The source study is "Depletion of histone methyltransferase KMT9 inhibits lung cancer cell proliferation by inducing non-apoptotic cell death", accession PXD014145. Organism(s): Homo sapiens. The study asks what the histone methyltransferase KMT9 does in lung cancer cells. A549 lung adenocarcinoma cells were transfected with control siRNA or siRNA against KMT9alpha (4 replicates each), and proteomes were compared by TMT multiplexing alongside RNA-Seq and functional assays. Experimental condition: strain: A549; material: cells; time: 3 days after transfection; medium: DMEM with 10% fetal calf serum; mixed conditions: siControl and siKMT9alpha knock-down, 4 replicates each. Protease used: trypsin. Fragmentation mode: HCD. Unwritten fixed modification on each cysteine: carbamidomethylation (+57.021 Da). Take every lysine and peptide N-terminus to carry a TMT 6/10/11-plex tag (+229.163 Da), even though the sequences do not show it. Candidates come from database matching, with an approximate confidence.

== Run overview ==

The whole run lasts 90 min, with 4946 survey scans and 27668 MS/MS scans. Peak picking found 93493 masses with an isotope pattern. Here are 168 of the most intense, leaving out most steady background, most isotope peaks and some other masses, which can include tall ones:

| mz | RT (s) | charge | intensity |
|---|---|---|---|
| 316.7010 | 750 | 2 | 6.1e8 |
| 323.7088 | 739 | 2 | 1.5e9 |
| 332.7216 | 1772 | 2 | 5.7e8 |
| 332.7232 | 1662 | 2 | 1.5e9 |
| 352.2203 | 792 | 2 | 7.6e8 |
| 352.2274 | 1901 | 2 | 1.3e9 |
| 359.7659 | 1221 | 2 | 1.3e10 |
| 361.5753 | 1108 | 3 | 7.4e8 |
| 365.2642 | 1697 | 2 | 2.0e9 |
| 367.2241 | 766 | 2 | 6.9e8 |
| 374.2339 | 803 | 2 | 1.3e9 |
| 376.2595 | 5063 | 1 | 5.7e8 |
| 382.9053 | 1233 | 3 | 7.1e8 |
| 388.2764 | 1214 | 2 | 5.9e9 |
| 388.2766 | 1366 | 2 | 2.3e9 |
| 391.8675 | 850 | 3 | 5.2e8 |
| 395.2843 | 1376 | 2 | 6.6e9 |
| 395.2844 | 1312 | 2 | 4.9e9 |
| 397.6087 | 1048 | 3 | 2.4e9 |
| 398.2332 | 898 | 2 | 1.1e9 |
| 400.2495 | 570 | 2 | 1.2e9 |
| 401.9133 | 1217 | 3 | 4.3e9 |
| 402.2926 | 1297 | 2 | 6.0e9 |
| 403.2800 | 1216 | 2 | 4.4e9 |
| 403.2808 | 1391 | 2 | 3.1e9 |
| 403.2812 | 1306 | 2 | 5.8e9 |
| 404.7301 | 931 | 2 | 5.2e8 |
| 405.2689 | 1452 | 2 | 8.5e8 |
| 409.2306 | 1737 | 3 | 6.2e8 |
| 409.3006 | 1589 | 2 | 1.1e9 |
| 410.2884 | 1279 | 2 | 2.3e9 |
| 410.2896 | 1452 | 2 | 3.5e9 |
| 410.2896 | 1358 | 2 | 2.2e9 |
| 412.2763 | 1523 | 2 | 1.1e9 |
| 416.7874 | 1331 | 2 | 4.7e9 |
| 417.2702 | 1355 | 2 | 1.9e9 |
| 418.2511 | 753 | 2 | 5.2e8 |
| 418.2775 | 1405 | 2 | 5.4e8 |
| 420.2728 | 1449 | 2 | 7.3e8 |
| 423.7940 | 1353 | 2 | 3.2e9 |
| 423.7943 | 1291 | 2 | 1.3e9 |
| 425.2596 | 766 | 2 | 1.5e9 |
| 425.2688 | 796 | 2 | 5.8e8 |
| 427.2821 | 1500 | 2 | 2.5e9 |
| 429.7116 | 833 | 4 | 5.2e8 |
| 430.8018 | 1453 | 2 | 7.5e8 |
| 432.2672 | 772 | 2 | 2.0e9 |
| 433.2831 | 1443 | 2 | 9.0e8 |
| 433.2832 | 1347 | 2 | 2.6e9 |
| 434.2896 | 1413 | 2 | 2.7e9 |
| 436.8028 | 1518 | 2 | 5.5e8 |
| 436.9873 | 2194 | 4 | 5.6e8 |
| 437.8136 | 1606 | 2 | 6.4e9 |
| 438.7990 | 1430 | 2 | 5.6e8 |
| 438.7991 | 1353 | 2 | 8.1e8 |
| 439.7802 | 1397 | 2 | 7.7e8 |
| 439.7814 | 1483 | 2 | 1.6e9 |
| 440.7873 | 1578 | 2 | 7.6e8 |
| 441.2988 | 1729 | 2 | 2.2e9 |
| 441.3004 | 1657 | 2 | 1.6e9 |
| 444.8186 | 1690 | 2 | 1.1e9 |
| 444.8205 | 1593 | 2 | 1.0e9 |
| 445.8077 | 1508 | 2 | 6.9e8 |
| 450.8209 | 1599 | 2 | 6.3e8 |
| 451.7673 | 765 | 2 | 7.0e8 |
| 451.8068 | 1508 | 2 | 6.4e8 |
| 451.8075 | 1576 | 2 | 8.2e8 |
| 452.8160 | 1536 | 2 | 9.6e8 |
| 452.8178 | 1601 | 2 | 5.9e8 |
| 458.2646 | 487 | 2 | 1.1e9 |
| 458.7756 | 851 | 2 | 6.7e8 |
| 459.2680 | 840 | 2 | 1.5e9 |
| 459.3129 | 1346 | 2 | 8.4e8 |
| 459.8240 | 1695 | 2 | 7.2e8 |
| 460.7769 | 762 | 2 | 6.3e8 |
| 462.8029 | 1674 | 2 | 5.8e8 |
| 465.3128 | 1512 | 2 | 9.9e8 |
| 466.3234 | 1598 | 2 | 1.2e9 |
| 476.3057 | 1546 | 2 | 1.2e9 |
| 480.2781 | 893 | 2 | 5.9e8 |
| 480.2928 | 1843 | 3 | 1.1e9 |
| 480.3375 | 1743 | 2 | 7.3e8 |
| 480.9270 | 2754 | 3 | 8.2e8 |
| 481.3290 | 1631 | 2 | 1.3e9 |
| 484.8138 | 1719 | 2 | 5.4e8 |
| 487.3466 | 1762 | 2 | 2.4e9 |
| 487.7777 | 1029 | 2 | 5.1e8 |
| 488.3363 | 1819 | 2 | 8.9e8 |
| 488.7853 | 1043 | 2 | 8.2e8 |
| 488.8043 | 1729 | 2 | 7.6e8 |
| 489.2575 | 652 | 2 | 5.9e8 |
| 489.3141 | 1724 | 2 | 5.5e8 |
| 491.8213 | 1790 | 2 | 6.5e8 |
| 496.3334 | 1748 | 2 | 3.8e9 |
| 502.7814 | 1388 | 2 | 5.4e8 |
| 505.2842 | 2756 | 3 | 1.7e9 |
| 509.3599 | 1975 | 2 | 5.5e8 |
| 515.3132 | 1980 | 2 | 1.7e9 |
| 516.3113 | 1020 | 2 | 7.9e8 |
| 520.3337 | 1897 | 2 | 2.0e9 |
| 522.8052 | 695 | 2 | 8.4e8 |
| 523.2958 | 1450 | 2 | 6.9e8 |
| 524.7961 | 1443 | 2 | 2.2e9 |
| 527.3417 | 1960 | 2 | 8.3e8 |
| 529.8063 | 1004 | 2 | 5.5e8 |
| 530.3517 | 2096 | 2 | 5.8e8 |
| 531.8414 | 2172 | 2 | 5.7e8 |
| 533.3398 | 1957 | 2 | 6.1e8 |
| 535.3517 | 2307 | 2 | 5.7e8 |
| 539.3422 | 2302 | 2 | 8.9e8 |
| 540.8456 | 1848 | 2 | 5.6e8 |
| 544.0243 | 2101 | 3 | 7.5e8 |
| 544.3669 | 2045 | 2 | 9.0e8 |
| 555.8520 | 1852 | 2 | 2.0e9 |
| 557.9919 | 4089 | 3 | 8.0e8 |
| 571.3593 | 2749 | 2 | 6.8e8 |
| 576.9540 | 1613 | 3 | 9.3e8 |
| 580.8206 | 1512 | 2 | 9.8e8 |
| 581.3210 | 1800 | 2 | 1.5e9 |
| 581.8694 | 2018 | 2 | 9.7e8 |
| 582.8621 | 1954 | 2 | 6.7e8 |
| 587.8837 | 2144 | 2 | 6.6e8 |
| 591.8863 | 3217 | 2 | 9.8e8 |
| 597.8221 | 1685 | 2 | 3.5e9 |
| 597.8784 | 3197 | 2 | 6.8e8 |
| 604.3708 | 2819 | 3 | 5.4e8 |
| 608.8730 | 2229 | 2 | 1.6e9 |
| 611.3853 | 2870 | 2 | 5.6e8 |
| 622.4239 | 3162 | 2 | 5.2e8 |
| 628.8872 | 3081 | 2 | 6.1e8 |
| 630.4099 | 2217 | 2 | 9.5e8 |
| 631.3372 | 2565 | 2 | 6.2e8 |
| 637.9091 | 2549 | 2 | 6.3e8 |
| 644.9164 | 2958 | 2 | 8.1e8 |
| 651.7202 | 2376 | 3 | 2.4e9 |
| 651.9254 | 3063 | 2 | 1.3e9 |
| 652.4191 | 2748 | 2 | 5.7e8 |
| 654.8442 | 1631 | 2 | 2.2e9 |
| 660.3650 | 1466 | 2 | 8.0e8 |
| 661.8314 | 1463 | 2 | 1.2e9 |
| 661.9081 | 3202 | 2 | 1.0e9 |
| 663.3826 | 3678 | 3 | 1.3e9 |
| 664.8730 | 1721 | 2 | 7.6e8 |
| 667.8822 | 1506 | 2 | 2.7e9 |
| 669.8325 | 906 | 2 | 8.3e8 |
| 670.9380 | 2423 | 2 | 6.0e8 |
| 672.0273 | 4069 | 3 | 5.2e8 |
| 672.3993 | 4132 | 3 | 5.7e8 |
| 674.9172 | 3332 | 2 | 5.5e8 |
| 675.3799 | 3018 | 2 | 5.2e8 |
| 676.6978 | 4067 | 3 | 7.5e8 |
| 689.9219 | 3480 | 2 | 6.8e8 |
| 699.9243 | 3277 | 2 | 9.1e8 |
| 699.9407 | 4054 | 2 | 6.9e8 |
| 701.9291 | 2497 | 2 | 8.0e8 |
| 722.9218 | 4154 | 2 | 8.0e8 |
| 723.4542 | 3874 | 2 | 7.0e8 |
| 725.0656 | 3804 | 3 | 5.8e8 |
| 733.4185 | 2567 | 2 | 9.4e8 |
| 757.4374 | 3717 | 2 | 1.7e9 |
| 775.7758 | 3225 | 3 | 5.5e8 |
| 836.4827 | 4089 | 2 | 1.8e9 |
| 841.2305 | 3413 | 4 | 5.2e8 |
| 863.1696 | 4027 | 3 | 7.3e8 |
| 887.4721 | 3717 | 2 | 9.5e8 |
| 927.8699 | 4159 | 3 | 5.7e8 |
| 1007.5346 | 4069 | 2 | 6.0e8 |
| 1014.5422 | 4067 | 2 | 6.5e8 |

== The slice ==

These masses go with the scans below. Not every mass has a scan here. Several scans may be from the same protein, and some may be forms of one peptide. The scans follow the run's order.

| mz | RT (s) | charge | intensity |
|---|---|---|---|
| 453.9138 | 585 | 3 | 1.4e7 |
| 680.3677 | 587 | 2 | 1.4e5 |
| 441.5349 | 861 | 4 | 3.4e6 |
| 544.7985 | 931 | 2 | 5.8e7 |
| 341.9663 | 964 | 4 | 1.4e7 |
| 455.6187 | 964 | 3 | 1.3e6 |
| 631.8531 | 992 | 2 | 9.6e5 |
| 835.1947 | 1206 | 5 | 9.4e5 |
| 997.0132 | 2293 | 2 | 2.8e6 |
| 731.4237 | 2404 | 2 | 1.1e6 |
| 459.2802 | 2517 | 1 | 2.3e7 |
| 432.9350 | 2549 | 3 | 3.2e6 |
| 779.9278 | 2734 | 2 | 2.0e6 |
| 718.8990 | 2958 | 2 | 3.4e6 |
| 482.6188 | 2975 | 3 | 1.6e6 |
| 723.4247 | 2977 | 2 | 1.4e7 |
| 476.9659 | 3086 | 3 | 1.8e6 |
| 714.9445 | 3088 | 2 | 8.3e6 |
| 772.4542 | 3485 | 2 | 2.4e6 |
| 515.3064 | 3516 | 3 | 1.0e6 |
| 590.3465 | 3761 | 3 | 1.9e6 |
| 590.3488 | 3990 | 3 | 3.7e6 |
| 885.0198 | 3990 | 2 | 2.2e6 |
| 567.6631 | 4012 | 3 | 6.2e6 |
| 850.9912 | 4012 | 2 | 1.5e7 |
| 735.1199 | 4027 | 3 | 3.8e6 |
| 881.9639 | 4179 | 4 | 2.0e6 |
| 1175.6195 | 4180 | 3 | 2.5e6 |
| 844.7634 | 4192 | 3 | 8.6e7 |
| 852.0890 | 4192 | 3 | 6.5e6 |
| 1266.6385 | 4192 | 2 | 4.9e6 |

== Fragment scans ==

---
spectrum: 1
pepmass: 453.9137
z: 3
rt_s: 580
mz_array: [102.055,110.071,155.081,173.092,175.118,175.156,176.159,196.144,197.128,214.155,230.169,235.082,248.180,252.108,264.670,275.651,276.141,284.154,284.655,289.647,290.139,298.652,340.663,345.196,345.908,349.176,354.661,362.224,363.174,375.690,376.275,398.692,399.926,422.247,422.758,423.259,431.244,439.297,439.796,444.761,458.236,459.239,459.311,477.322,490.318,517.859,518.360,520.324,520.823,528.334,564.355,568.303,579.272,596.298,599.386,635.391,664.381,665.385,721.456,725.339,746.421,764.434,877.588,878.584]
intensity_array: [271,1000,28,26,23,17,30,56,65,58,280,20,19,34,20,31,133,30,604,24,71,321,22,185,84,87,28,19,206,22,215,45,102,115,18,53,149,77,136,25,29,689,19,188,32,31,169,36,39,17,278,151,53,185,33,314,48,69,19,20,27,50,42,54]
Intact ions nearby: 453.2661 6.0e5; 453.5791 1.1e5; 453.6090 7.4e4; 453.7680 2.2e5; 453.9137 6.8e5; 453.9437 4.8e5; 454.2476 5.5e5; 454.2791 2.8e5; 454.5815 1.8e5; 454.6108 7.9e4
Proposed sequence: DNHEASTK, probability 99%
Peak annotations:
m/z 102.06: E immonium
m/z 110.07: H immonium
m/z 230.17: intact tag
m/z 252.11: NH internal
m/z 289.65: b3-H2O 2+
m/z 290.14: b3-NH3 2+
m/z 298.65: b3 2+
m/z 345.20: b1
m/z 354.66: b4-NH3 2+
m/z 363.17: b4 2+
m/z 376.28: y1
m/z 398.69: b5 2+
m/z 431.24: a2
m/z 459.24: b2
m/z 459.31: y2-H2O
m/z 477.32: y2
m/z 564.36: y3
m/z 568.30: a3
m/z 579.27: b3-NH3
m/z 596.30: b3
m/z 635.39: y4
m/z 725.34: b4
m/z 746.42: y5-H2O
m/z 764.43: y5

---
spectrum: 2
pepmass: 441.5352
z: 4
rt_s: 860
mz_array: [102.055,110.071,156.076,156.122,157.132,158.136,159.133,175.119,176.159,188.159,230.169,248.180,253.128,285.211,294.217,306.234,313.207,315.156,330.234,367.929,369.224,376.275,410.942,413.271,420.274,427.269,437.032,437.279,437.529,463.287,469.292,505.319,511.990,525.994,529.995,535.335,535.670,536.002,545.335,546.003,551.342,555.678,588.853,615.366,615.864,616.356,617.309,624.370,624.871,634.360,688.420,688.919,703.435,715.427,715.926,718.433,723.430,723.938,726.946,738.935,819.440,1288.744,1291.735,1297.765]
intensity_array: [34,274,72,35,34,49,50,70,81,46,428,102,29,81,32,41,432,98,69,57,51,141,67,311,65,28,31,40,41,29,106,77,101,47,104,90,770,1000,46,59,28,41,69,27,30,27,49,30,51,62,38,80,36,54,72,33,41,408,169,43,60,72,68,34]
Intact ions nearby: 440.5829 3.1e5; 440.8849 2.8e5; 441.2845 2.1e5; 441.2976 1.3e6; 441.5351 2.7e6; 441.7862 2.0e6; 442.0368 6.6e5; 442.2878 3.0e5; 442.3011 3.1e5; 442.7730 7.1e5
Proposed sequence: KKGQEEK, probability 90%
Peak annotations:
m/z 102.06: E immonium
m/z 230.17: intact tag
m/z 294.22: b1 2+
m/z 376.28: y1
m/z 420.27: b5 3+
m/z 437.03: precursor-H2O 4+
m/z 437.28: precursor-NH3 4+
m/z 437.53: precursor-NH3 4+ isotope
m/z 463.29: b6 3+
m/z 505.32: y2
m/z 588.85: y6 2+
m/z 634.36: y3
m/z 819.44: y5

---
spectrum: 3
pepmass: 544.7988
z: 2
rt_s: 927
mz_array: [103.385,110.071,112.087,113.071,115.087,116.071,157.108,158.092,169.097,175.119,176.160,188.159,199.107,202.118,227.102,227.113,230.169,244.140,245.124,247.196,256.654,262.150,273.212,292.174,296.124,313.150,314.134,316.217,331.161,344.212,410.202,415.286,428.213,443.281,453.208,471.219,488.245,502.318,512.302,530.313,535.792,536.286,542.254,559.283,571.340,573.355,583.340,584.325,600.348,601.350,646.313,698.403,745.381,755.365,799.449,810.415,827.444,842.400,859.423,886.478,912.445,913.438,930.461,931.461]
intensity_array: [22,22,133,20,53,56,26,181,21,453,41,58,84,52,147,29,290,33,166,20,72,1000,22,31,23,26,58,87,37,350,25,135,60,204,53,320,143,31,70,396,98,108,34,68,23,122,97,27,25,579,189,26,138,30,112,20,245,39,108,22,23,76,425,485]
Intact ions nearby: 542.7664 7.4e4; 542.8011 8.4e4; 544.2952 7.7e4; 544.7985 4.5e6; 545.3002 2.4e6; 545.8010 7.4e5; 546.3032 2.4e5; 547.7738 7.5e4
Proposed sequence: NVSAPESR, probability 99%
Peak annotations:
m/z 112.09: R-NH3 immonium
m/z 157.11: y1-H2O
m/z 158.09: y1-NH3
m/z 169.10: AP internal
m/z 175.12: y1
m/z 199.11: PE-CO internal
m/z 227.10: PE internal
m/z 230.17: intact tag
m/z 244.14: y2-H2O
m/z 245.12: y2-NH3
m/z 262.15: y2
m/z 296.12: PES-H2O internal
m/z 314.13: PES internal
m/z 316.22: a1
m/z 344.21: b1
m/z 415.29: a2
m/z 443.28: b2
m/z 471.22: y4-NH3
m/z 488.25: y4
m/z 502.32: a3
m/z 512.30: b3-H2O
m/z 530.31: b3
m/z 535.79: precursor-H2O 2+
m/z 536.29: precursor-NH3 2+
m/z 542.25: y5-NH3
m/z 559.28: y5
m/z 573.36: a4
m/z 583.34: b4-H2O
m/z 584.33: b4-NH3
m/z 601.35: b4
m/z 646.31: y6
m/z 698.40: b5
m/z 745.38: y7
m/z 799.45: a6
m/z 810.42: b6-NH3
m/z 827.44: b6

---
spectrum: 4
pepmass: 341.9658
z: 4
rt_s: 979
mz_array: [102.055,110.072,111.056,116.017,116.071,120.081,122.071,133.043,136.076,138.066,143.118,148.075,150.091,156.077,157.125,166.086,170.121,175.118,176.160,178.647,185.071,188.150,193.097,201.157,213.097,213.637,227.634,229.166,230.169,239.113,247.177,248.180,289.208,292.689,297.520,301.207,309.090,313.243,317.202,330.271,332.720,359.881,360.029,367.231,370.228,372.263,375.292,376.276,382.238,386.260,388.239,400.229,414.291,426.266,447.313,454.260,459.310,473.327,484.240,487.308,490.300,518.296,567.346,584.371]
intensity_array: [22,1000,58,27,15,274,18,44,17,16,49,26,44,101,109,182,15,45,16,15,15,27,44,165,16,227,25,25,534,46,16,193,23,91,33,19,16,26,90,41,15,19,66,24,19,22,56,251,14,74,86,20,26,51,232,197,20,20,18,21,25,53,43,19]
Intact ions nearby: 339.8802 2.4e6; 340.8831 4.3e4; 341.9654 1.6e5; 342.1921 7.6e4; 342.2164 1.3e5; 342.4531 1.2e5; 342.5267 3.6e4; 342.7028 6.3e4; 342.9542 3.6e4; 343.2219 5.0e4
Proposed sequence: SHILTHAK, probability 98%
Peak annotations:
m/z 110.07: H immonium
m/z 227.63: b2 2+
m/z 230.17: intact tag
m/z 289.21: a1
m/z 292.69: y3 2+
m/z 317.20: b1
m/z 376.28: y1
m/z 382.24: b5-H2O 2+
m/z 426.27: a2
m/z 447.31: y2
m/z 454.26: b2
m/z 567.35: b3
m/z 584.37: y3

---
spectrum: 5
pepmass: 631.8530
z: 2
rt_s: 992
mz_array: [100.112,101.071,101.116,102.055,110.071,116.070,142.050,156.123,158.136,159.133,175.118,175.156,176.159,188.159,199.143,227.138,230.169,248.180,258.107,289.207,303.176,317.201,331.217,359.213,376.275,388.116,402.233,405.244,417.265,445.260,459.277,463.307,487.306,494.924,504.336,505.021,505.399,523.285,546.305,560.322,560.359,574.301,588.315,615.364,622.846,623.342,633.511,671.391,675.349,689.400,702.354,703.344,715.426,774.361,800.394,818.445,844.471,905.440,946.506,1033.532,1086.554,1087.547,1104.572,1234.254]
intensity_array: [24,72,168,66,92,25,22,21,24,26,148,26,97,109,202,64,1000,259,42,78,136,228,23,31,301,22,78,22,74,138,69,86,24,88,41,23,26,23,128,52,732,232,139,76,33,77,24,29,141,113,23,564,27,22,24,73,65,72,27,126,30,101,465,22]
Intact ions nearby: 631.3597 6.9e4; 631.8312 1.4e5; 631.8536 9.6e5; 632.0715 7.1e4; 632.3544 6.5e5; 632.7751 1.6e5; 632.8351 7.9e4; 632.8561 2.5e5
Proposed sequence: SQEEPSK, probability 99%
Peak annotations:
m/z 101.07: Q immonium
m/z 102.06: E immonium
m/z 230.17: intact tag
m/z 289.21: a1
m/z 317.20: b1
m/z 376.28: y1
m/z 417.27: a2
m/z 445.26: b2
m/z 463.31: y2
m/z 546.31: a3
m/z 560.36: y3
m/z 574.30: b3
m/z 622.85: precursor-H2O 2+
m/z 623.34: precursor-NH3 2+
m/z 671.39: y4-H2O
m/z 675.35: a4
m/z 689.40: y4
m/z 703.34: b4
m/z 800.39: b5
m/z 818.45: y5
m/z 946.51: y6

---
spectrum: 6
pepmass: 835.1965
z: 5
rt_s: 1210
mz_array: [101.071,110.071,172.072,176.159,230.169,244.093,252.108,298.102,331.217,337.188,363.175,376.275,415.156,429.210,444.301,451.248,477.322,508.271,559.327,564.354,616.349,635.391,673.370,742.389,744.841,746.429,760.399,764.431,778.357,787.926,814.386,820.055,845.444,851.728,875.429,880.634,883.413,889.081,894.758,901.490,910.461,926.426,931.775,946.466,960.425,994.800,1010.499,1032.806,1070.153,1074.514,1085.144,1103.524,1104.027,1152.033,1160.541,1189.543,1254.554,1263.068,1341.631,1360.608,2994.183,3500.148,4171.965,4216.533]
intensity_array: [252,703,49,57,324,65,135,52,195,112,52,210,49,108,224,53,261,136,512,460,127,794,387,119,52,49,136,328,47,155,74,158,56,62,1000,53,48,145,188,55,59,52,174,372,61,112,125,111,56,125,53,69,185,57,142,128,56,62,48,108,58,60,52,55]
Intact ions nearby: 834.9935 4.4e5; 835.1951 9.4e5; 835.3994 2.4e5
Proposed sequence: TLN(+0.98)GGSDAQDGNQPQHNGESNEDSKDNHEASTK at M+2, probability 90%
Peak annotations:
m/z 101.07: Q immonium
m/z 110.07: H immonium
m/z 172.07: GN internal
m/z 230.17: intact tag
m/z 244.09: QD internal
m/z 252.11: HN internal
m/z 331.22: b1
m/z 363.18: PQH internal
m/z 376.28: y1
m/z 415.16: QDGN internal
m/z 444.30: b2
m/z 451.25: y6 2+
m/z 477.32: y2
m/z 508.27: y7 2+
m/z 559.33: b3
m/z 564.35: y3
m/z 616.35: b4
m/z 635.39: y4
m/z 673.37: b5
m/z 742.39: b6-H2O
m/z 746.43: y5-H2O
m/z 760.40: b6
m/z 764.43: y5
m/z 787.93: y10 2+
m/z 845.44: y11 2+
m/z 875.43: b7
m/z 894.76: y20 3+
m/z 901.49: y6
m/z 946.47: b8
m/z 1010.50: y14 2+
m/z 1032.81: y24 3+
m/z 1074.51: b9
m/z 1103.52: y16 2+
m/z 1104.03: y16 2+ isotope
m/z 1152.03: y17-NH3 2+
m/z 1160.54: y17 2+
m/z 1189.54: b10
m/z 1341.63: y20 2+
m/z 1360.61: b12

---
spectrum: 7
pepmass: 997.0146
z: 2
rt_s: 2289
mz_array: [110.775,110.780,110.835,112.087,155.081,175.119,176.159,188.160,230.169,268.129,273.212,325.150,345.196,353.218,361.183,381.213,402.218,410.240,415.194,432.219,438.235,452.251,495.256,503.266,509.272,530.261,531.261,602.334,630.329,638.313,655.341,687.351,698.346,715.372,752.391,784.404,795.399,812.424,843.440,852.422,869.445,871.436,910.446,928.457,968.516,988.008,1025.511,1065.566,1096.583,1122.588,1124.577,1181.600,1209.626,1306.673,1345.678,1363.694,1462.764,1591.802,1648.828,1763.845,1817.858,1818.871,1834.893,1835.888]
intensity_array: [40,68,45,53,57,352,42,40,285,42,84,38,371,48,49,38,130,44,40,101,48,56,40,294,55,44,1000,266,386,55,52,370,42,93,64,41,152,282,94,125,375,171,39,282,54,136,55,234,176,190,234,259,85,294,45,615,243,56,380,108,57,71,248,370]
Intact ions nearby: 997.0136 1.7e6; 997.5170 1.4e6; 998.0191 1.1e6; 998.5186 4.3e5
Proposed sequence: DGEVGPSGPVGPP(+15.99)GLAGER, probability 75%
Peak annotations:
m/z 112.09: R-NH3 immonium
m/z 155.08: GP internal
m/z 175.12: y1
m/z 230.17: intact tag
m/z 268.13: GPP(+15.99) internal
m/z 325.15: GPP(+15.99)G internal
m/z 345.20: b1
m/z 361.18: y3
m/z 381.21: PP(+15.99)GL internal
m/z 402.22: b2
m/z 415.19: y4-NH3
m/z 432.22: y4
m/z 438.24: PSGPV internal
m/z 452.25: PP(+15.99)GLA internal
m/z 495.26: PSGPVG internal
m/z 503.27: a3
m/z 509.27: PP(+15.99)GLAG internal
m/z 531.26: b3
m/z 602.33: a4
m/z 630.33: b4
m/z 687.35: b5
m/z 698.35: y7-NH3
m/z 715.37: y7
m/z 784.40: b6
m/z 795.40: y8-NH3
m/z 812.42: y8
m/z 843.44: a7
m/z 852.42: y9-NH3
m/z 869.45: y9
m/z 871.44: b7
m/z 910.45: b8-H2O
m/z 928.46: b8
m/z 968.52: y10
m/z 988.01: precursor-H2O 2+
m/z 1025.51: b9
m/z 1065.57: y11
m/z 1096.58: a10
m/z 1122.59: y12
m/z 1124.58: b10
m/z 1181.60: b11
m/z 1209.63: y13
m/z 1306.67: y14
m/z 1345.68: y15-H2O
m/z 1363.69: y15
m/z 1462.76: y16
m/z 1591.80: y17
m/z 1648.83: y18

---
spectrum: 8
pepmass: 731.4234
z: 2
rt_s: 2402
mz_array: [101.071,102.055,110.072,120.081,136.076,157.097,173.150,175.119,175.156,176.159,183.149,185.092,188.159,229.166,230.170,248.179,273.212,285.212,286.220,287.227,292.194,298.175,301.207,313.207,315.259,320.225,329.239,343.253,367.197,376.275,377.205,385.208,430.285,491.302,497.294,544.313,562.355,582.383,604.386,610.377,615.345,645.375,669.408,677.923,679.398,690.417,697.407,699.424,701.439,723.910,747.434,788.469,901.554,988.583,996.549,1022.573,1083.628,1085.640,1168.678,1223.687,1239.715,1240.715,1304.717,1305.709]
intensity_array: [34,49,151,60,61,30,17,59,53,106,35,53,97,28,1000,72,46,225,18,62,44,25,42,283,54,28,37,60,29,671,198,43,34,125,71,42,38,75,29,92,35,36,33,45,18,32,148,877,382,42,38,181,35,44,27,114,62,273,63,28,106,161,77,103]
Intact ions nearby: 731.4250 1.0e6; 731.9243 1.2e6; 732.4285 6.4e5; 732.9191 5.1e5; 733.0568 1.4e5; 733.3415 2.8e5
Proposed sequence: M(+15.99)PSLSPIDK, probability 99%
Peak annotations:
m/z 230.17: intact tag
m/z 298.18: PSL internal
m/z 376.28: y1
m/z 377.21: b1
m/z 385.21: PSLS internal
m/z 491.30: y2
m/z 497.29: b3-CH4SO
m/z 604.39: y3
m/z 610.38: b4-CH4SO
m/z 697.41: b5-CH4SO
m/z 699.42: precursor-CH4SO 2+
m/z 701.44: y4
m/z 788.47: y5
m/z 901.55: y6
m/z 988.58: y7
m/z 1022.57: b8-CH4SO
m/z 1085.64: y8

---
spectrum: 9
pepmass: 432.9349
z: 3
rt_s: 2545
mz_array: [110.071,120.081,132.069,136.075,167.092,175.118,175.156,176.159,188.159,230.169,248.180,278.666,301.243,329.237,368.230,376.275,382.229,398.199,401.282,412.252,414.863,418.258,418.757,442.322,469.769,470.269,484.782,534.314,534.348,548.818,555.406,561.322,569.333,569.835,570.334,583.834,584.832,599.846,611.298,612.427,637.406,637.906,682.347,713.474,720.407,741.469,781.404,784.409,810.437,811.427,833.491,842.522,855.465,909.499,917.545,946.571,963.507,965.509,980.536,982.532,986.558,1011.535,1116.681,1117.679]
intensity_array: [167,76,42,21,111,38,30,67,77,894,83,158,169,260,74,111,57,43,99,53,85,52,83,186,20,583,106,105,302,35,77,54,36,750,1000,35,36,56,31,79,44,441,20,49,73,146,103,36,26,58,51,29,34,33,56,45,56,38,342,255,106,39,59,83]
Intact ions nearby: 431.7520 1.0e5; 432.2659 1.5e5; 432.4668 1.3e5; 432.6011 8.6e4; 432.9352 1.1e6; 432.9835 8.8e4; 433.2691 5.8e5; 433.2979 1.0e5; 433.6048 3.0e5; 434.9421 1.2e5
Proposed sequence: no confident match

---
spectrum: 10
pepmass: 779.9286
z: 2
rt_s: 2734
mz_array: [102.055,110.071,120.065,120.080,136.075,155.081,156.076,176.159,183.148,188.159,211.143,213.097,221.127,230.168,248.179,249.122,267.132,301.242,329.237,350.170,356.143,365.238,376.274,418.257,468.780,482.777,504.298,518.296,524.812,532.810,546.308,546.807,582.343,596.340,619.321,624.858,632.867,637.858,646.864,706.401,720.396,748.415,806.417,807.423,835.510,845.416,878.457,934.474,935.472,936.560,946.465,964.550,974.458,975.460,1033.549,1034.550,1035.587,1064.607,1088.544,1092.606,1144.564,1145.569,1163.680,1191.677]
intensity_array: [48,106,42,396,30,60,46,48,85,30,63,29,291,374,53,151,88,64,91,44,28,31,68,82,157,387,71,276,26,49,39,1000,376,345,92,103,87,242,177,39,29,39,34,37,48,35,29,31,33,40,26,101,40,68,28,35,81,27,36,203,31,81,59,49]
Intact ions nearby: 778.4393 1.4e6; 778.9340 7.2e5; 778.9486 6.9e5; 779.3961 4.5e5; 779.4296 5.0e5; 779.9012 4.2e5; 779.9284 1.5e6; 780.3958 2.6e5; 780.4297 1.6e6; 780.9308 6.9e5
Proposed sequence: no confident match

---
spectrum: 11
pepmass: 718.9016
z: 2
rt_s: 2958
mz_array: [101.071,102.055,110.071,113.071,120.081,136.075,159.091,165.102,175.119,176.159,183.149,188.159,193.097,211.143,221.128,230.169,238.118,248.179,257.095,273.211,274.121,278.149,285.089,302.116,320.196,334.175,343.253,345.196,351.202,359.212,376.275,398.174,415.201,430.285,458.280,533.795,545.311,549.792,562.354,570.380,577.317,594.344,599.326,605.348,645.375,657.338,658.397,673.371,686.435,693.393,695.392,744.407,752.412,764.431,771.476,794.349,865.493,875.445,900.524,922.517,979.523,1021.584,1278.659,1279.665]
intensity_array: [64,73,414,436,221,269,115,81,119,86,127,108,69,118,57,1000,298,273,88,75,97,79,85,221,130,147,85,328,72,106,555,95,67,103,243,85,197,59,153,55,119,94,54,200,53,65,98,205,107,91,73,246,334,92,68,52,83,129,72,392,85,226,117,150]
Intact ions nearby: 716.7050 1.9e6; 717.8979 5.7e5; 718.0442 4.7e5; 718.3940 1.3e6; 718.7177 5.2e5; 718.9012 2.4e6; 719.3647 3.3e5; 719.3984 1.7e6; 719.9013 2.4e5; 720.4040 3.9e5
Proposed sequence: DLSQAMWK, probability 99%
Peak annotations:
m/z 101.07: Q immonium
m/z 159.09: W immonium
m/z 230.17: intact tag
m/z 345.20: b1
m/z 376.28: y1
m/z 430.29: a2
m/z 458.28: b2
m/z 545.31: b3
m/z 562.35: y2
m/z 645.38: a4
m/z 673.37: b4
m/z 693.39: y3
m/z 744.41: b5
m/z 764.43: y4
m/z 875.45: b6
m/z 979.52: y6

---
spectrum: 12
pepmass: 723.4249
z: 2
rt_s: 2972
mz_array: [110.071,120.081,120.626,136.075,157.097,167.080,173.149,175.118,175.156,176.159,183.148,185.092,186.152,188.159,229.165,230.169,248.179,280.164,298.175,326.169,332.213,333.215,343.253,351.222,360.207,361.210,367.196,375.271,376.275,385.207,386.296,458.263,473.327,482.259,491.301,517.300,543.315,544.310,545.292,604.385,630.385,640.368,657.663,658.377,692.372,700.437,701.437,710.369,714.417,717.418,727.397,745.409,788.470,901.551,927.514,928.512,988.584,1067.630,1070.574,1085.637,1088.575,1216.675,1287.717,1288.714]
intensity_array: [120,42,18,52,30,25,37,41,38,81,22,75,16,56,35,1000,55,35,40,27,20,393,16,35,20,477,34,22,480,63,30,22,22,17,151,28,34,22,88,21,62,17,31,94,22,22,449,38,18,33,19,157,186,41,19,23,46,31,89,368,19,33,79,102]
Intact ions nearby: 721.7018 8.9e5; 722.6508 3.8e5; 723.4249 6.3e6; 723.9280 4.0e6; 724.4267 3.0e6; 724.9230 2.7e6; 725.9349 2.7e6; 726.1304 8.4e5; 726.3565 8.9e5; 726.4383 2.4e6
Against scan 8, this peptide measures about 16.00 Da lighter. Recurring here: scan 8's y1, y2, y3, y4, y5, y6, y7 and y8. Moved by the same mass: that scan's b1 to 361.21.
Proposed sequence: MPSLSPIDK, probability 99%
Peak annotations:
m/z 157.10: PS-CO internal
m/z 167.08: PS-H2O internal
m/z 185.09: PS internal
m/z 230.17: intact tag
m/z 280.16: PSL-H2O internal
m/z 298.18: PSL internal
m/z 326.17: PID internal
m/z 333.22: a1
m/z 351.22: y4 2+
m/z 361.21: b1
m/z 376.28: y1
m/z 385.21: PSLS internal
m/z 458.26: b2
m/z 482.26: PSLSP internal
m/z 491.30: y2
m/z 517.30: a3
m/z 545.29: b3
m/z 604.39: y3
m/z 630.39: a4
m/z 640.37: b4-H2O
m/z 658.38: b4
m/z 701.44: y4
m/z 714.42: precursor-H2O 2+
m/z 717.42: a5
m/z 727.40: b5-H2O
m/z 745.41: b5
m/z 788.47: y5
m/z 901.55: y6
m/z 988.58: y7
m/z 1067.63: y8-H2O
m/z 1070.57: b8
m/z 1085.64: y8

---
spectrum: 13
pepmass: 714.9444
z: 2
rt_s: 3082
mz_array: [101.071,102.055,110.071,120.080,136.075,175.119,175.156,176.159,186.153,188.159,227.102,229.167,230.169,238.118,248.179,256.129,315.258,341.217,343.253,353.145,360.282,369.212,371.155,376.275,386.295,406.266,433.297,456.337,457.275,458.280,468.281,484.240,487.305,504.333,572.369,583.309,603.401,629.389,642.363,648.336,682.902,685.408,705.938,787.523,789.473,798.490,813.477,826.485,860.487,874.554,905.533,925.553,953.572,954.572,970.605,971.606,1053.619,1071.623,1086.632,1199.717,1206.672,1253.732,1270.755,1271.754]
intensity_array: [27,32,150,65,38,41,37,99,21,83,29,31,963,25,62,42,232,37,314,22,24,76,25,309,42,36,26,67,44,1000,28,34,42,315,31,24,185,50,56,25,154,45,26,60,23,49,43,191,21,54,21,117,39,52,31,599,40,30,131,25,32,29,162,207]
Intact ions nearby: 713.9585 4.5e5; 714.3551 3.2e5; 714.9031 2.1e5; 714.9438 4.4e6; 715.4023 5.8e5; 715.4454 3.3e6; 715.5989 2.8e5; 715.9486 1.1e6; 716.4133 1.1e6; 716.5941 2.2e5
Proposed sequence: IDPSALVQK, probability 99%
Peak annotations:
m/z 101.07: Q immonium
m/z 230.17: intact tag
m/z 238.12: PSA-H2O internal
m/z 256.13: PSA internal
m/z 315.26: a1
m/z 341.22: LVQ internal
m/z 343.25: b1
m/z 369.21: PSAL internal
m/z 371.16: DPSA internal
m/z 376.28: y1
m/z 458.28: b2
m/z 468.28: PSALV internal
m/z 487.31: y2-NH3
m/z 504.33: y2
m/z 603.40: y3
m/z 642.36: b4
m/z 705.94: precursor-H2O 2+
m/z 787.52: y5
m/z 798.49: a6
m/z 826.49: b6
m/z 874.55: y6
m/z 925.55: b7
m/z 954.57: y7-NH3
m/z 971.61: y7
m/z 1053.62: b8
m/z 1086.63: y8

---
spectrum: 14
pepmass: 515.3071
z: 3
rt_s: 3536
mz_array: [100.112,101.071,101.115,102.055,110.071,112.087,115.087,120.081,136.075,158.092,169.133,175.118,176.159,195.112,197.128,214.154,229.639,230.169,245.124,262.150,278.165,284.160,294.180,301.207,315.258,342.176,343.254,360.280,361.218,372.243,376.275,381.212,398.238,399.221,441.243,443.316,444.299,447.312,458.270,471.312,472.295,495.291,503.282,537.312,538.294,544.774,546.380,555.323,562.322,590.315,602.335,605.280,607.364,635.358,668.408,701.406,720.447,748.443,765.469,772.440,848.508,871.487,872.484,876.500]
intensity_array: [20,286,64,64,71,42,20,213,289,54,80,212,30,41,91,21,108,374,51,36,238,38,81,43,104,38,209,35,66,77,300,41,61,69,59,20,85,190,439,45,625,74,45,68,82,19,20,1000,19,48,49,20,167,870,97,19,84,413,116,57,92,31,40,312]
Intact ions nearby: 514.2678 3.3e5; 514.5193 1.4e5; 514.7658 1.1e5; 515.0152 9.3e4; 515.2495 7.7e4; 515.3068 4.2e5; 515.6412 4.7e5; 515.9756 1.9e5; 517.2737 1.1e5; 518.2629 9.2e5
Proposed sequence: LEYLQIPPVSR, probability 99%
Peak annotations:
m/z 101.07: Q immonium
m/z 102.06: E immonium
m/z 112.09: R-NH3 immonium
m/z 136.08: Y immonium
m/z 158.09: y1-NH3
m/z 169.13: PV-CO internal
m/z 175.12: y1
m/z 195.11: PP internal
m/z 197.13: PV internal
m/z 229.64: y4 2+
m/z 230.17: intact tag
m/z 245.12: y2-NH3
m/z 262.15: y2
m/z 278.17: y5 2+
m/z 284.16: PVS internal
m/z 294.18: PPV internal
m/z 315.26: a1
m/z 343.25: b1
m/z 361.22: y3
m/z 381.21: PPVS internal
m/z 441.24: y4-NH3
m/z 444.30: a2
m/z 458.27: y4
m/z 472.30: b2
m/z 537.31: y5-H2O
m/z 538.29: y5-NH3
m/z 555.32: y5
m/z 607.36: a3
m/z 635.36: b3
m/z 668.41: y6
m/z 720.45: a4
m/z 748.44: b4
m/z 848.51: a5
m/z 876.50: b5

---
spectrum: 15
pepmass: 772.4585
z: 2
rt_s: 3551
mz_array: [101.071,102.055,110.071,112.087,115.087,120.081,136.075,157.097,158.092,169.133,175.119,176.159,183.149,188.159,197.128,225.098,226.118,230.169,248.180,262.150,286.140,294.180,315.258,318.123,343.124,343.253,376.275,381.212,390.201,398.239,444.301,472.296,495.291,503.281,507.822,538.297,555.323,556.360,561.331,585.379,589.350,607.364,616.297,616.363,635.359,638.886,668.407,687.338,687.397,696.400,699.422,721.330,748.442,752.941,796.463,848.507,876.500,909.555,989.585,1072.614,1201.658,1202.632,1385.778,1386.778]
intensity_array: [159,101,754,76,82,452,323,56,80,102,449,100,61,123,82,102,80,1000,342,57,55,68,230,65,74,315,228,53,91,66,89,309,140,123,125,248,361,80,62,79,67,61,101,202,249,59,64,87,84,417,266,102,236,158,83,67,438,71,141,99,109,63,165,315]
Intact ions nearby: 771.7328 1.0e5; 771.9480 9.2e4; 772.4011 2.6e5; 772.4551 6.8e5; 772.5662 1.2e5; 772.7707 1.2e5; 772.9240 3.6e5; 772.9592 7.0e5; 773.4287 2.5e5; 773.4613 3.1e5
Same neutral mass as scan 14, in a different charge state and at about the same time. Shared peaks include that scan's b2, b3, b4, b5, y1, y2, y5 and y6.
Proposed sequence: LEYLQIPPVSR, probability 99%
Peak annotations:
m/z 101.07: Q immonium
m/z 102.06: E immonium
m/z 112.09: R-NH3 immonium
m/z 136.08: Y immonium
m/z 158.09: y1-NH3
m/z 175.12: y1
m/z 230.17: intact tag
m/z 262.15: y2
m/z 294.18: PPV internal
m/z 315.26: a1
m/z 343.25: b1
m/z 381.21: PPVS internal
m/z 444.30: a2
m/z 472.30: b2
m/z 538.30: y5-NH3
m/z 555.32: y5
m/z 607.36: a3
m/z 635.36: b3
m/z 668.41: y6
m/z 748.44: b4
m/z 796.46: y7
m/z 848.51: a5
m/z 876.50: b5
m/z 909.56: y8
m/z 989.59: b6
m/z 1072.61: y9
m/z 1201.66: y10

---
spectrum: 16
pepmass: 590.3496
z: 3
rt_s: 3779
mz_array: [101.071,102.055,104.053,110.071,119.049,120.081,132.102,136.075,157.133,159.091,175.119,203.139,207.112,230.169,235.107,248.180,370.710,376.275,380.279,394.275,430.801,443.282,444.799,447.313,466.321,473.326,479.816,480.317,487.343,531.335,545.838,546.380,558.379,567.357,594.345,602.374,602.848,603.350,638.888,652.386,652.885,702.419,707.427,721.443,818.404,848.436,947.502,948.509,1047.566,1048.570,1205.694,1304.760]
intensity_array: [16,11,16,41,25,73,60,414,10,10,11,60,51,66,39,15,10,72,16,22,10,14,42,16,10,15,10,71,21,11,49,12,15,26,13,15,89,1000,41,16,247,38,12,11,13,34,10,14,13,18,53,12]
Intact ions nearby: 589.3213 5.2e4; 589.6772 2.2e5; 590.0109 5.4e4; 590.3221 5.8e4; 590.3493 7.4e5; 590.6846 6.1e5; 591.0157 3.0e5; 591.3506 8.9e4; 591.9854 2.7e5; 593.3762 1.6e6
Proposed sequence: KTVTAMDVVYAL, probability 99%
Peak annotations:
m/z 104.05: M immonium
m/z 132.10: y1
m/z 136.08: Y immonium
m/z 203.14: y2
m/z 207.11: YA-CO internal
m/z 230.17: intact tag
m/z 235.11: YA internal
m/z 394.28: b3 2+
m/z 444.80: b4 2+
m/z 480.32: b5 2+
m/z 545.84: b6 2+
m/z 594.35: b7-H2O 2+
m/z 603.35: b7 2+
m/z 652.89: b8 2+
m/z 702.42: b9 2+
m/z 1205.69: b7
m/z 1304.76: b8

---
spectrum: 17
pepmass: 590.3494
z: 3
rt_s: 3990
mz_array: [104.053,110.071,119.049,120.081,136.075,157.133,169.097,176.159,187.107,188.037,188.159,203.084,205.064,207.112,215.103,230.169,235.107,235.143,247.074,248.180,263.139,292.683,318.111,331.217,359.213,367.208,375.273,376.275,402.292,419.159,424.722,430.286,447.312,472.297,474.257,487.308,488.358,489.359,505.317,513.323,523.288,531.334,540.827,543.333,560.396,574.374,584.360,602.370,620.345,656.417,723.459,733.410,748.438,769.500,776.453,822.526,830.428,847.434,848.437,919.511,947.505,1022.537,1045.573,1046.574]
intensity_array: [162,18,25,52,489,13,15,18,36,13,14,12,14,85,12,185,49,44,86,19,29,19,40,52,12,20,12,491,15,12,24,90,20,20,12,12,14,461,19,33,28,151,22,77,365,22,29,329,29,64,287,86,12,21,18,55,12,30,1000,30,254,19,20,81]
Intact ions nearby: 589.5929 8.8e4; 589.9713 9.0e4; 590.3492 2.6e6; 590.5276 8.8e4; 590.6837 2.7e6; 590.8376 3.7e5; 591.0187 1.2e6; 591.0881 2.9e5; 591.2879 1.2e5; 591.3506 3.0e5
Proposed sequence: TVTAMDVVYALK, probability 99%
Peak annotations:
m/z 104.05: M immonium
m/z 136.08: Y immonium
m/z 187.11: DV-CO internal
m/z 203.08: AM internal
m/z 207.11: YA-CO internal
m/z 215.10: DV internal
m/z 230.17: intact tag
m/z 235.11: YA internal
m/z 235.14: VY-CO internal
m/z 247.07: MD internal
m/z 263.14: VY internal
m/z 318.11: AMD internal
m/z 331.22: b1
m/z 376.28: y1
m/z 402.29: a2
m/z 419.16: TAMD internal
m/z 430.29: b2
m/z 489.36: y2
m/z 513.32: b3-H2O
m/z 531.33: b3
m/z 560.40: y3
m/z 574.37: a4
m/z 584.36: b4-H2O
m/z 602.37: b4
m/z 723.46: y4
m/z 733.41: b5
m/z 822.53: y5
m/z 830.43: b6-H2O
m/z 848.44: b6
m/z 919.51: a7
m/z 947.51: b7
m/z 1046.57: b8

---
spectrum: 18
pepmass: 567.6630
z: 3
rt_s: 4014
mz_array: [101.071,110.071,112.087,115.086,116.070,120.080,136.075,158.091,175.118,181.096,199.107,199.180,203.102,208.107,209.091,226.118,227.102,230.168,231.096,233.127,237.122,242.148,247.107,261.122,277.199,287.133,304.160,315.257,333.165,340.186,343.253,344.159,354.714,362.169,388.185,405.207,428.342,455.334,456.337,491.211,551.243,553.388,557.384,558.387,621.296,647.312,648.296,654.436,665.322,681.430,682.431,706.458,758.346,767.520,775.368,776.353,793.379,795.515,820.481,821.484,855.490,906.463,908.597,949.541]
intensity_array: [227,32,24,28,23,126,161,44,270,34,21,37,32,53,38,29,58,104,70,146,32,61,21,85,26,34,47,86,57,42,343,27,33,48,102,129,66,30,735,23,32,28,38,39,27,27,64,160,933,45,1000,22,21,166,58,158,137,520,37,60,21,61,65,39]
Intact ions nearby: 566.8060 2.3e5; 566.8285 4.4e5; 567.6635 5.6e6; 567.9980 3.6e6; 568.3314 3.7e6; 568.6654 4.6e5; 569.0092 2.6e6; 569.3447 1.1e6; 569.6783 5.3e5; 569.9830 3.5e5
Proposed sequence: LLPELLQPYTER, probability 99%
Peak annotations:
m/z 101.07: Q immonium
m/z 112.09: R-NH3 immonium
m/z 136.08: Y immonium
m/z 158.09: y1-NH3
m/z 175.12: y1
m/z 199.11: PE-CO internal
m/z 203.10: TE-CO internal
m/z 209.09: PE-H2O internal
m/z 226.12: QP internal
m/z 227.10: PE internal
m/z 230.17: intact tag
m/z 231.10: TE internal
m/z 233.13: PY-CO internal
m/z 242.15: LQ internal
m/z 261.12: PY internal
m/z 287.13: y2-NH3
m/z 304.16: y2
m/z 315.26: a1
m/z 333.17: y5 2+
m/z 340.19: LPE internal
m/z 343.25: b1
m/z 344.16: PYT-H2O internal
m/z 362.17: PYT internal
m/z 388.19: y3-NH3
m/z 405.21: y3
m/z 428.34: a2
m/z 456.34: b2
m/z 491.21: PYTE internal
m/z 551.24: y4-NH3
m/z 553.39: b3
m/z 647.31: y5-H2O
m/z 648.30: y5-NH3
m/z 654.44: a4
m/z 665.32: y5
m/z 682.43: b4
m/z 767.52: a5
m/z 775.37: y6-H2O
m/z 776.35: y6-NH3
m/z 793.38: y6
m/z 795.52: b5
m/z 906.46: y7
m/z 908.60: b6

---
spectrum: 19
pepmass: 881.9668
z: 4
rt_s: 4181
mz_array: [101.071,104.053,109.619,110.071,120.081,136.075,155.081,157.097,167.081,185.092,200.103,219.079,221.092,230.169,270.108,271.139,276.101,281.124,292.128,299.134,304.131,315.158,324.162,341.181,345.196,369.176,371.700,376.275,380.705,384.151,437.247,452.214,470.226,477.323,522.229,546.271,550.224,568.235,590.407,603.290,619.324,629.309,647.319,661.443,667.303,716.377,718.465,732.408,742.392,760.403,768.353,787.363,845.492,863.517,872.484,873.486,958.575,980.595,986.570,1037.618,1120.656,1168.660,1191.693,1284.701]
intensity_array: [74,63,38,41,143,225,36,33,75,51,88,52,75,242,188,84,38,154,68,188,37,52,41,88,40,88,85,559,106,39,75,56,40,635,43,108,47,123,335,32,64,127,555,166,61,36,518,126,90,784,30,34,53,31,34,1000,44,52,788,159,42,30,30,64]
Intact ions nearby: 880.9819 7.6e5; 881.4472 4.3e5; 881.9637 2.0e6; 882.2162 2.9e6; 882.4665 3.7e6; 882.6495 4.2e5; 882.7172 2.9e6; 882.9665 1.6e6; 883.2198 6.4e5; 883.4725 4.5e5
Proposed sequence: DSNTILLPSNPGDVTSM(+15.99)VAQAMGVYGALTK, probability 90%; alternatively DSNTILLPSNPGDVTSMVAQAM(+15.99)GVYGALTK, probability 10%
Too few site-determining ions to place the modification firmly.
Peak annotations (top candidate):
m/z 101.07: Q immonium
m/z 104.05: M immonium
m/z 136.08: Y immonium
m/z 155.08: PG internal
m/z 157.10: GV internal
m/z 167.08: PS-H2O internal
m/z 185.09: PS internal
m/z 200.10: AQ internal
m/z 221.09: YG internal
m/z 230.17: intact tag
m/z 270.11: PGD internal
m/z 271.14: AQA internal
m/z 281.12: PSN-H2O internal
m/z 292.13: YGA internal
m/z 299.13: PSN internal
m/z 345.20: b1
m/z 369.18: PGDV internal
m/z 376.28: y1
m/z 384.15: NPGD internal
m/z 470.23: PGDVT internal
m/z 477.32: y2
m/z 546.27: b3
m/z 568.24: PSNPGD internal
m/z 590.41: y3
m/z 619.32: a4
m/z 629.31: b4-H2O
m/z 647.32: b4
m/z 661.44: y4
m/z 718.47: y5
m/z 732.41: a5
m/z 742.39: b5-H2O
m/z 760.40: b5
m/z 845.49: a6
m/z 863.52: y6-H2O
m/z 873.49: b6
m/z 958.58: a7
m/z 980.60: y7
m/z 986.57: b7
m/z 1037.62: y8
m/z 1168.66: y9
m/z 1284.70: b10

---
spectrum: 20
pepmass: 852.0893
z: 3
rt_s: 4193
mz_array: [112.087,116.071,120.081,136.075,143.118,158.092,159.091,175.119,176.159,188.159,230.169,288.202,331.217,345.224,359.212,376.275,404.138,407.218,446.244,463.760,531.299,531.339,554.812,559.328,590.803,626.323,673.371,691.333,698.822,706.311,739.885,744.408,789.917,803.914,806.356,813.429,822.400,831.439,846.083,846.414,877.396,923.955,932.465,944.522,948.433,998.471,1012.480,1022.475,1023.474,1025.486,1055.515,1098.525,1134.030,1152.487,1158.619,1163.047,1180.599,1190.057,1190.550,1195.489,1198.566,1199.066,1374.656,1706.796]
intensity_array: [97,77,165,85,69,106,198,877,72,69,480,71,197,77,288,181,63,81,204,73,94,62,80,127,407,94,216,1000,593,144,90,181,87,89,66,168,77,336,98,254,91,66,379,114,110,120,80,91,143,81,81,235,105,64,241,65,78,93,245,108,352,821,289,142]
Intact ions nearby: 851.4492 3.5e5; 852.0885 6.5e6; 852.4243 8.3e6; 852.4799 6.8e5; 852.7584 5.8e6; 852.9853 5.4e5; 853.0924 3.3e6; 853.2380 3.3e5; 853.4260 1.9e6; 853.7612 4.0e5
Proposed sequence: ESLNASIVDAINQAADCWGIR with a sodium ion in place of a proton (+21.982 Da) (unlocalised), probability 90%
Peak annotations:
m/z 112.09: R-NH3 immonium
m/z 158.09: y1-NH3
m/z 159.09: W immonium
m/z 175.12: y1
m/z 230.17: intact tag
m/z 288.20: y2
m/z 331.22: a1
m/z 345.22: y3
m/z 359.21: b1
m/z 404.14: CWG internal
m/z 446.24: b2
m/z 531.30: y4
m/z 559.33: b3
m/z 673.37: b4
m/z 691.33: y5
m/z 744.41: b5
m/z 806.36: y6
m/z 813.43: b6-H2O
m/z 831.44: b6
m/z 846.08: precursor-H2O 3+
m/z 846.41: precursor-NH3 3+
m/z 877.40: y7
m/z 944.52: b7
m/z 948.43: y8
m/z 998.47: y18 2+
m/z 1098.53: y20 2+
m/z 1180.60: b9
m/z 1374.66: y12
m/z 1706.80: y15-NH3

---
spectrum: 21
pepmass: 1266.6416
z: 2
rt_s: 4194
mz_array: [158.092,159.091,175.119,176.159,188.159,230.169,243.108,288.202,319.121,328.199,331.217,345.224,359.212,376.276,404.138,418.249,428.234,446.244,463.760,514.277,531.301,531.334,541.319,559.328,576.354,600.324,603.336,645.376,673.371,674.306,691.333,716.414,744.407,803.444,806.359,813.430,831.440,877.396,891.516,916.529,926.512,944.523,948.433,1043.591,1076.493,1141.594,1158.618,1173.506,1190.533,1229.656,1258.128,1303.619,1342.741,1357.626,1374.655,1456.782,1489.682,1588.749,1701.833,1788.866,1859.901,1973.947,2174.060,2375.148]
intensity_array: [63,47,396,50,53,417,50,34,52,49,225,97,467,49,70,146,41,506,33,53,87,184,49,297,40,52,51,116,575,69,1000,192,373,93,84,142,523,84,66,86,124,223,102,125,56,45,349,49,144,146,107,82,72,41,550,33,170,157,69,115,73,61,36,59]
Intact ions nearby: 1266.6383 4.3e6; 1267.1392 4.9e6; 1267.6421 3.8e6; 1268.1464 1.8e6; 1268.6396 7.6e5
Relative to scan 20, this peptide measures about 21.98 Da lighter. Shared peaks include that scan's y2, y3, y4, y5, y6, y7, y8 and y12. Shifted by that mass: that scan's b9 to 1158.62.
Proposed sequence: ESLNASIVDAINQAADCWGIR, probability 99%
Peak annotations:
m/z 158.09: y1-NH3
m/z 159.09: W immonium
m/z 175.12: y1
m/z 230.17: intact tag
m/z 243.11: NQ internal
m/z 288.20: y2
m/z 328.20: y3-NH3
m/z 331.22: a1
m/z 345.22: y3
m/z 359.21: b1
m/z 404.14: CWG internal
m/z 418.25: a2
m/z 428.23: b2-H2O
m/z 446.24: b2
m/z 514.28: y4-NH3
m/z 531.30: y4
m/z 531.33: a3
m/z 541.32: b3-H2O
m/z 559.33: b3
m/z 645.38: a4
m/z 673.37: b4
m/z 674.31: y5-NH3
m/z 691.33: y5
m/z 716.41: a5
m/z 744.41: b5
m/z 803.44: a6
m/z 806.36: y6
m/z 813.43: b6-H2O
m/z 831.44: b6
m/z 877.40: y7
m/z 916.53: a7
m/z 926.51: b7-H2O
m/z 944.52: b7
m/z 948.43: y8
m/z 1043.59: b8
m/z 1076.49: y9
m/z 1141.59: b9-NH3
m/z 1158.62: b9
m/z 1173.51: y10-NH3
m/z 1190.53: y10
m/z 1229.66: b10
m/z 1258.13: precursor-NH3 2+
m/z 1303.62: y11
m/z 1342.74: b11
m/z 1357.63: y12-NH3
m/z 1374.66: y12
m/z 1456.78: b12
m/z 1489.68: y13
m/z 1588.75: y14
m/z 1701.83: y15
m/z 1788.87: y16
m/z 1859.90: y17
m/z 1973.95: y18
m/z 2174.06: y20

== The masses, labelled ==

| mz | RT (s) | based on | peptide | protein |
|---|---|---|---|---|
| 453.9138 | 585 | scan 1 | DNHEASTK | PSIP1 |
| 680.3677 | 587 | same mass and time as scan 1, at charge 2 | DNHEASTK | PSIP1 |
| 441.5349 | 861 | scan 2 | KKGQEEK | PSIP1 |
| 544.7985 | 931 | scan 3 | NVSAPESR | MRPL44 |
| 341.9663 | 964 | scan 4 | SHILTHAK | YY1 |
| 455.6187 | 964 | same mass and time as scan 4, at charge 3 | SHILTHAK | YY1 |
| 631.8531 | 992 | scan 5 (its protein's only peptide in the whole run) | SQEEPSK | INTS10 (rests on one peptide) |
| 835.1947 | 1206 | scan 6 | TLN(+0.98)GGSDAQDGNQPQHNGESNEDSKDNHEASTK at M+2 | PSIP1 |
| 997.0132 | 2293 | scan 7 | DGEVGPSGPVGPP(+15.99)GLAGER (uncertain) | COL5A2, if the peptide is right |
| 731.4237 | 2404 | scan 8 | M(+15.99)PSLSPIDK | MYO1B |
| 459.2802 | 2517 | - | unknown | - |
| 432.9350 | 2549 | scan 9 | unknown | - |
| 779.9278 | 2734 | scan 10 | unknown | - |
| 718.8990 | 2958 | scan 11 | DLSQAMWK | MYO1B |
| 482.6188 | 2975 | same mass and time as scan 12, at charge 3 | MPSLSPIDK | MYO1B |
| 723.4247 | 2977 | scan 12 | MPSLSPIDK | MYO1B |
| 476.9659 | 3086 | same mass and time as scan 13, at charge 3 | IDPSALVQK | SLX9 |
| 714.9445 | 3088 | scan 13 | IDPSALVQK | SLX9 |
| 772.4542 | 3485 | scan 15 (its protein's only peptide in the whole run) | LEYLQIPPVSR | DERL2 (rests on one peptide) |
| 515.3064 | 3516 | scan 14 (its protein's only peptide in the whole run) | LEYLQIPPVSR | DERL2 (rests on one peptide) |
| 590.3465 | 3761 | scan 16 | KTVTAMDVVYAL | H4C1 |
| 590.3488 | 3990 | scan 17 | TVTAMDVVYALK | H4C1 |
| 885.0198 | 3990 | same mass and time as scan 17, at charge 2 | TVTAMDVVYALK | H4C1 |
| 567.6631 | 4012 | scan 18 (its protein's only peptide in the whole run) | LLPELLQPYTER | COASY (rests on one peptide) |
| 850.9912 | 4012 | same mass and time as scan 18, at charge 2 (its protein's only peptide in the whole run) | LLPELLQPYTER | COASY (rests on one peptide) |
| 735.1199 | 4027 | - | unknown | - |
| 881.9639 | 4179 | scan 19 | DSNTILLPSNPGDVTSM(+15.99)VAQAMGVYGALTK (site uncertain) | STOML2 |
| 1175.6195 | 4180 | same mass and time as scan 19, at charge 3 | DSNTILLPSNPGDVTSM(+15.99)VAQAMGVYGALTK (site uncertain) | STOML2 |
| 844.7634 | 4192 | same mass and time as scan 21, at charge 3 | ESLNASIVDAINQAADCWGIR | STOML2 |
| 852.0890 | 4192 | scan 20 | ESLNASIVDAINQAADCWGIR and a sodium ion in place of a proton (+21.982 Da), position not fixed by the fragments | STOML2 |
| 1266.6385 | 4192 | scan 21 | ESLNASIVDAINQAADCWGIR | STOML2 |

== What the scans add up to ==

- Scans 1, 2 and 6: 3 peptides of PC4 and SFRS1-interacting protein (PSIP1, O75475). These scans cover residues 219-225 and 477-509 of its 530 residues.
- Scans 8, 11 and 12: 2 peptides of Unconventional myosin-Ib (MYO1B, O43795). These scans cover residues 537-544 and 889-897 of its 1136 residues.
- Scans 16 and 17: 2 peptides of Histone H4 (H4C1, P62805). These scans cover residues 80-92 of its 103 residues.
- Scans 19, 20 and 21: 2 peptides of Stomatin-like protein 2, mitochondrial (STOML2, Q9UJZ1). These scans cover residues 151-171 and 292-321 of its 356 residues.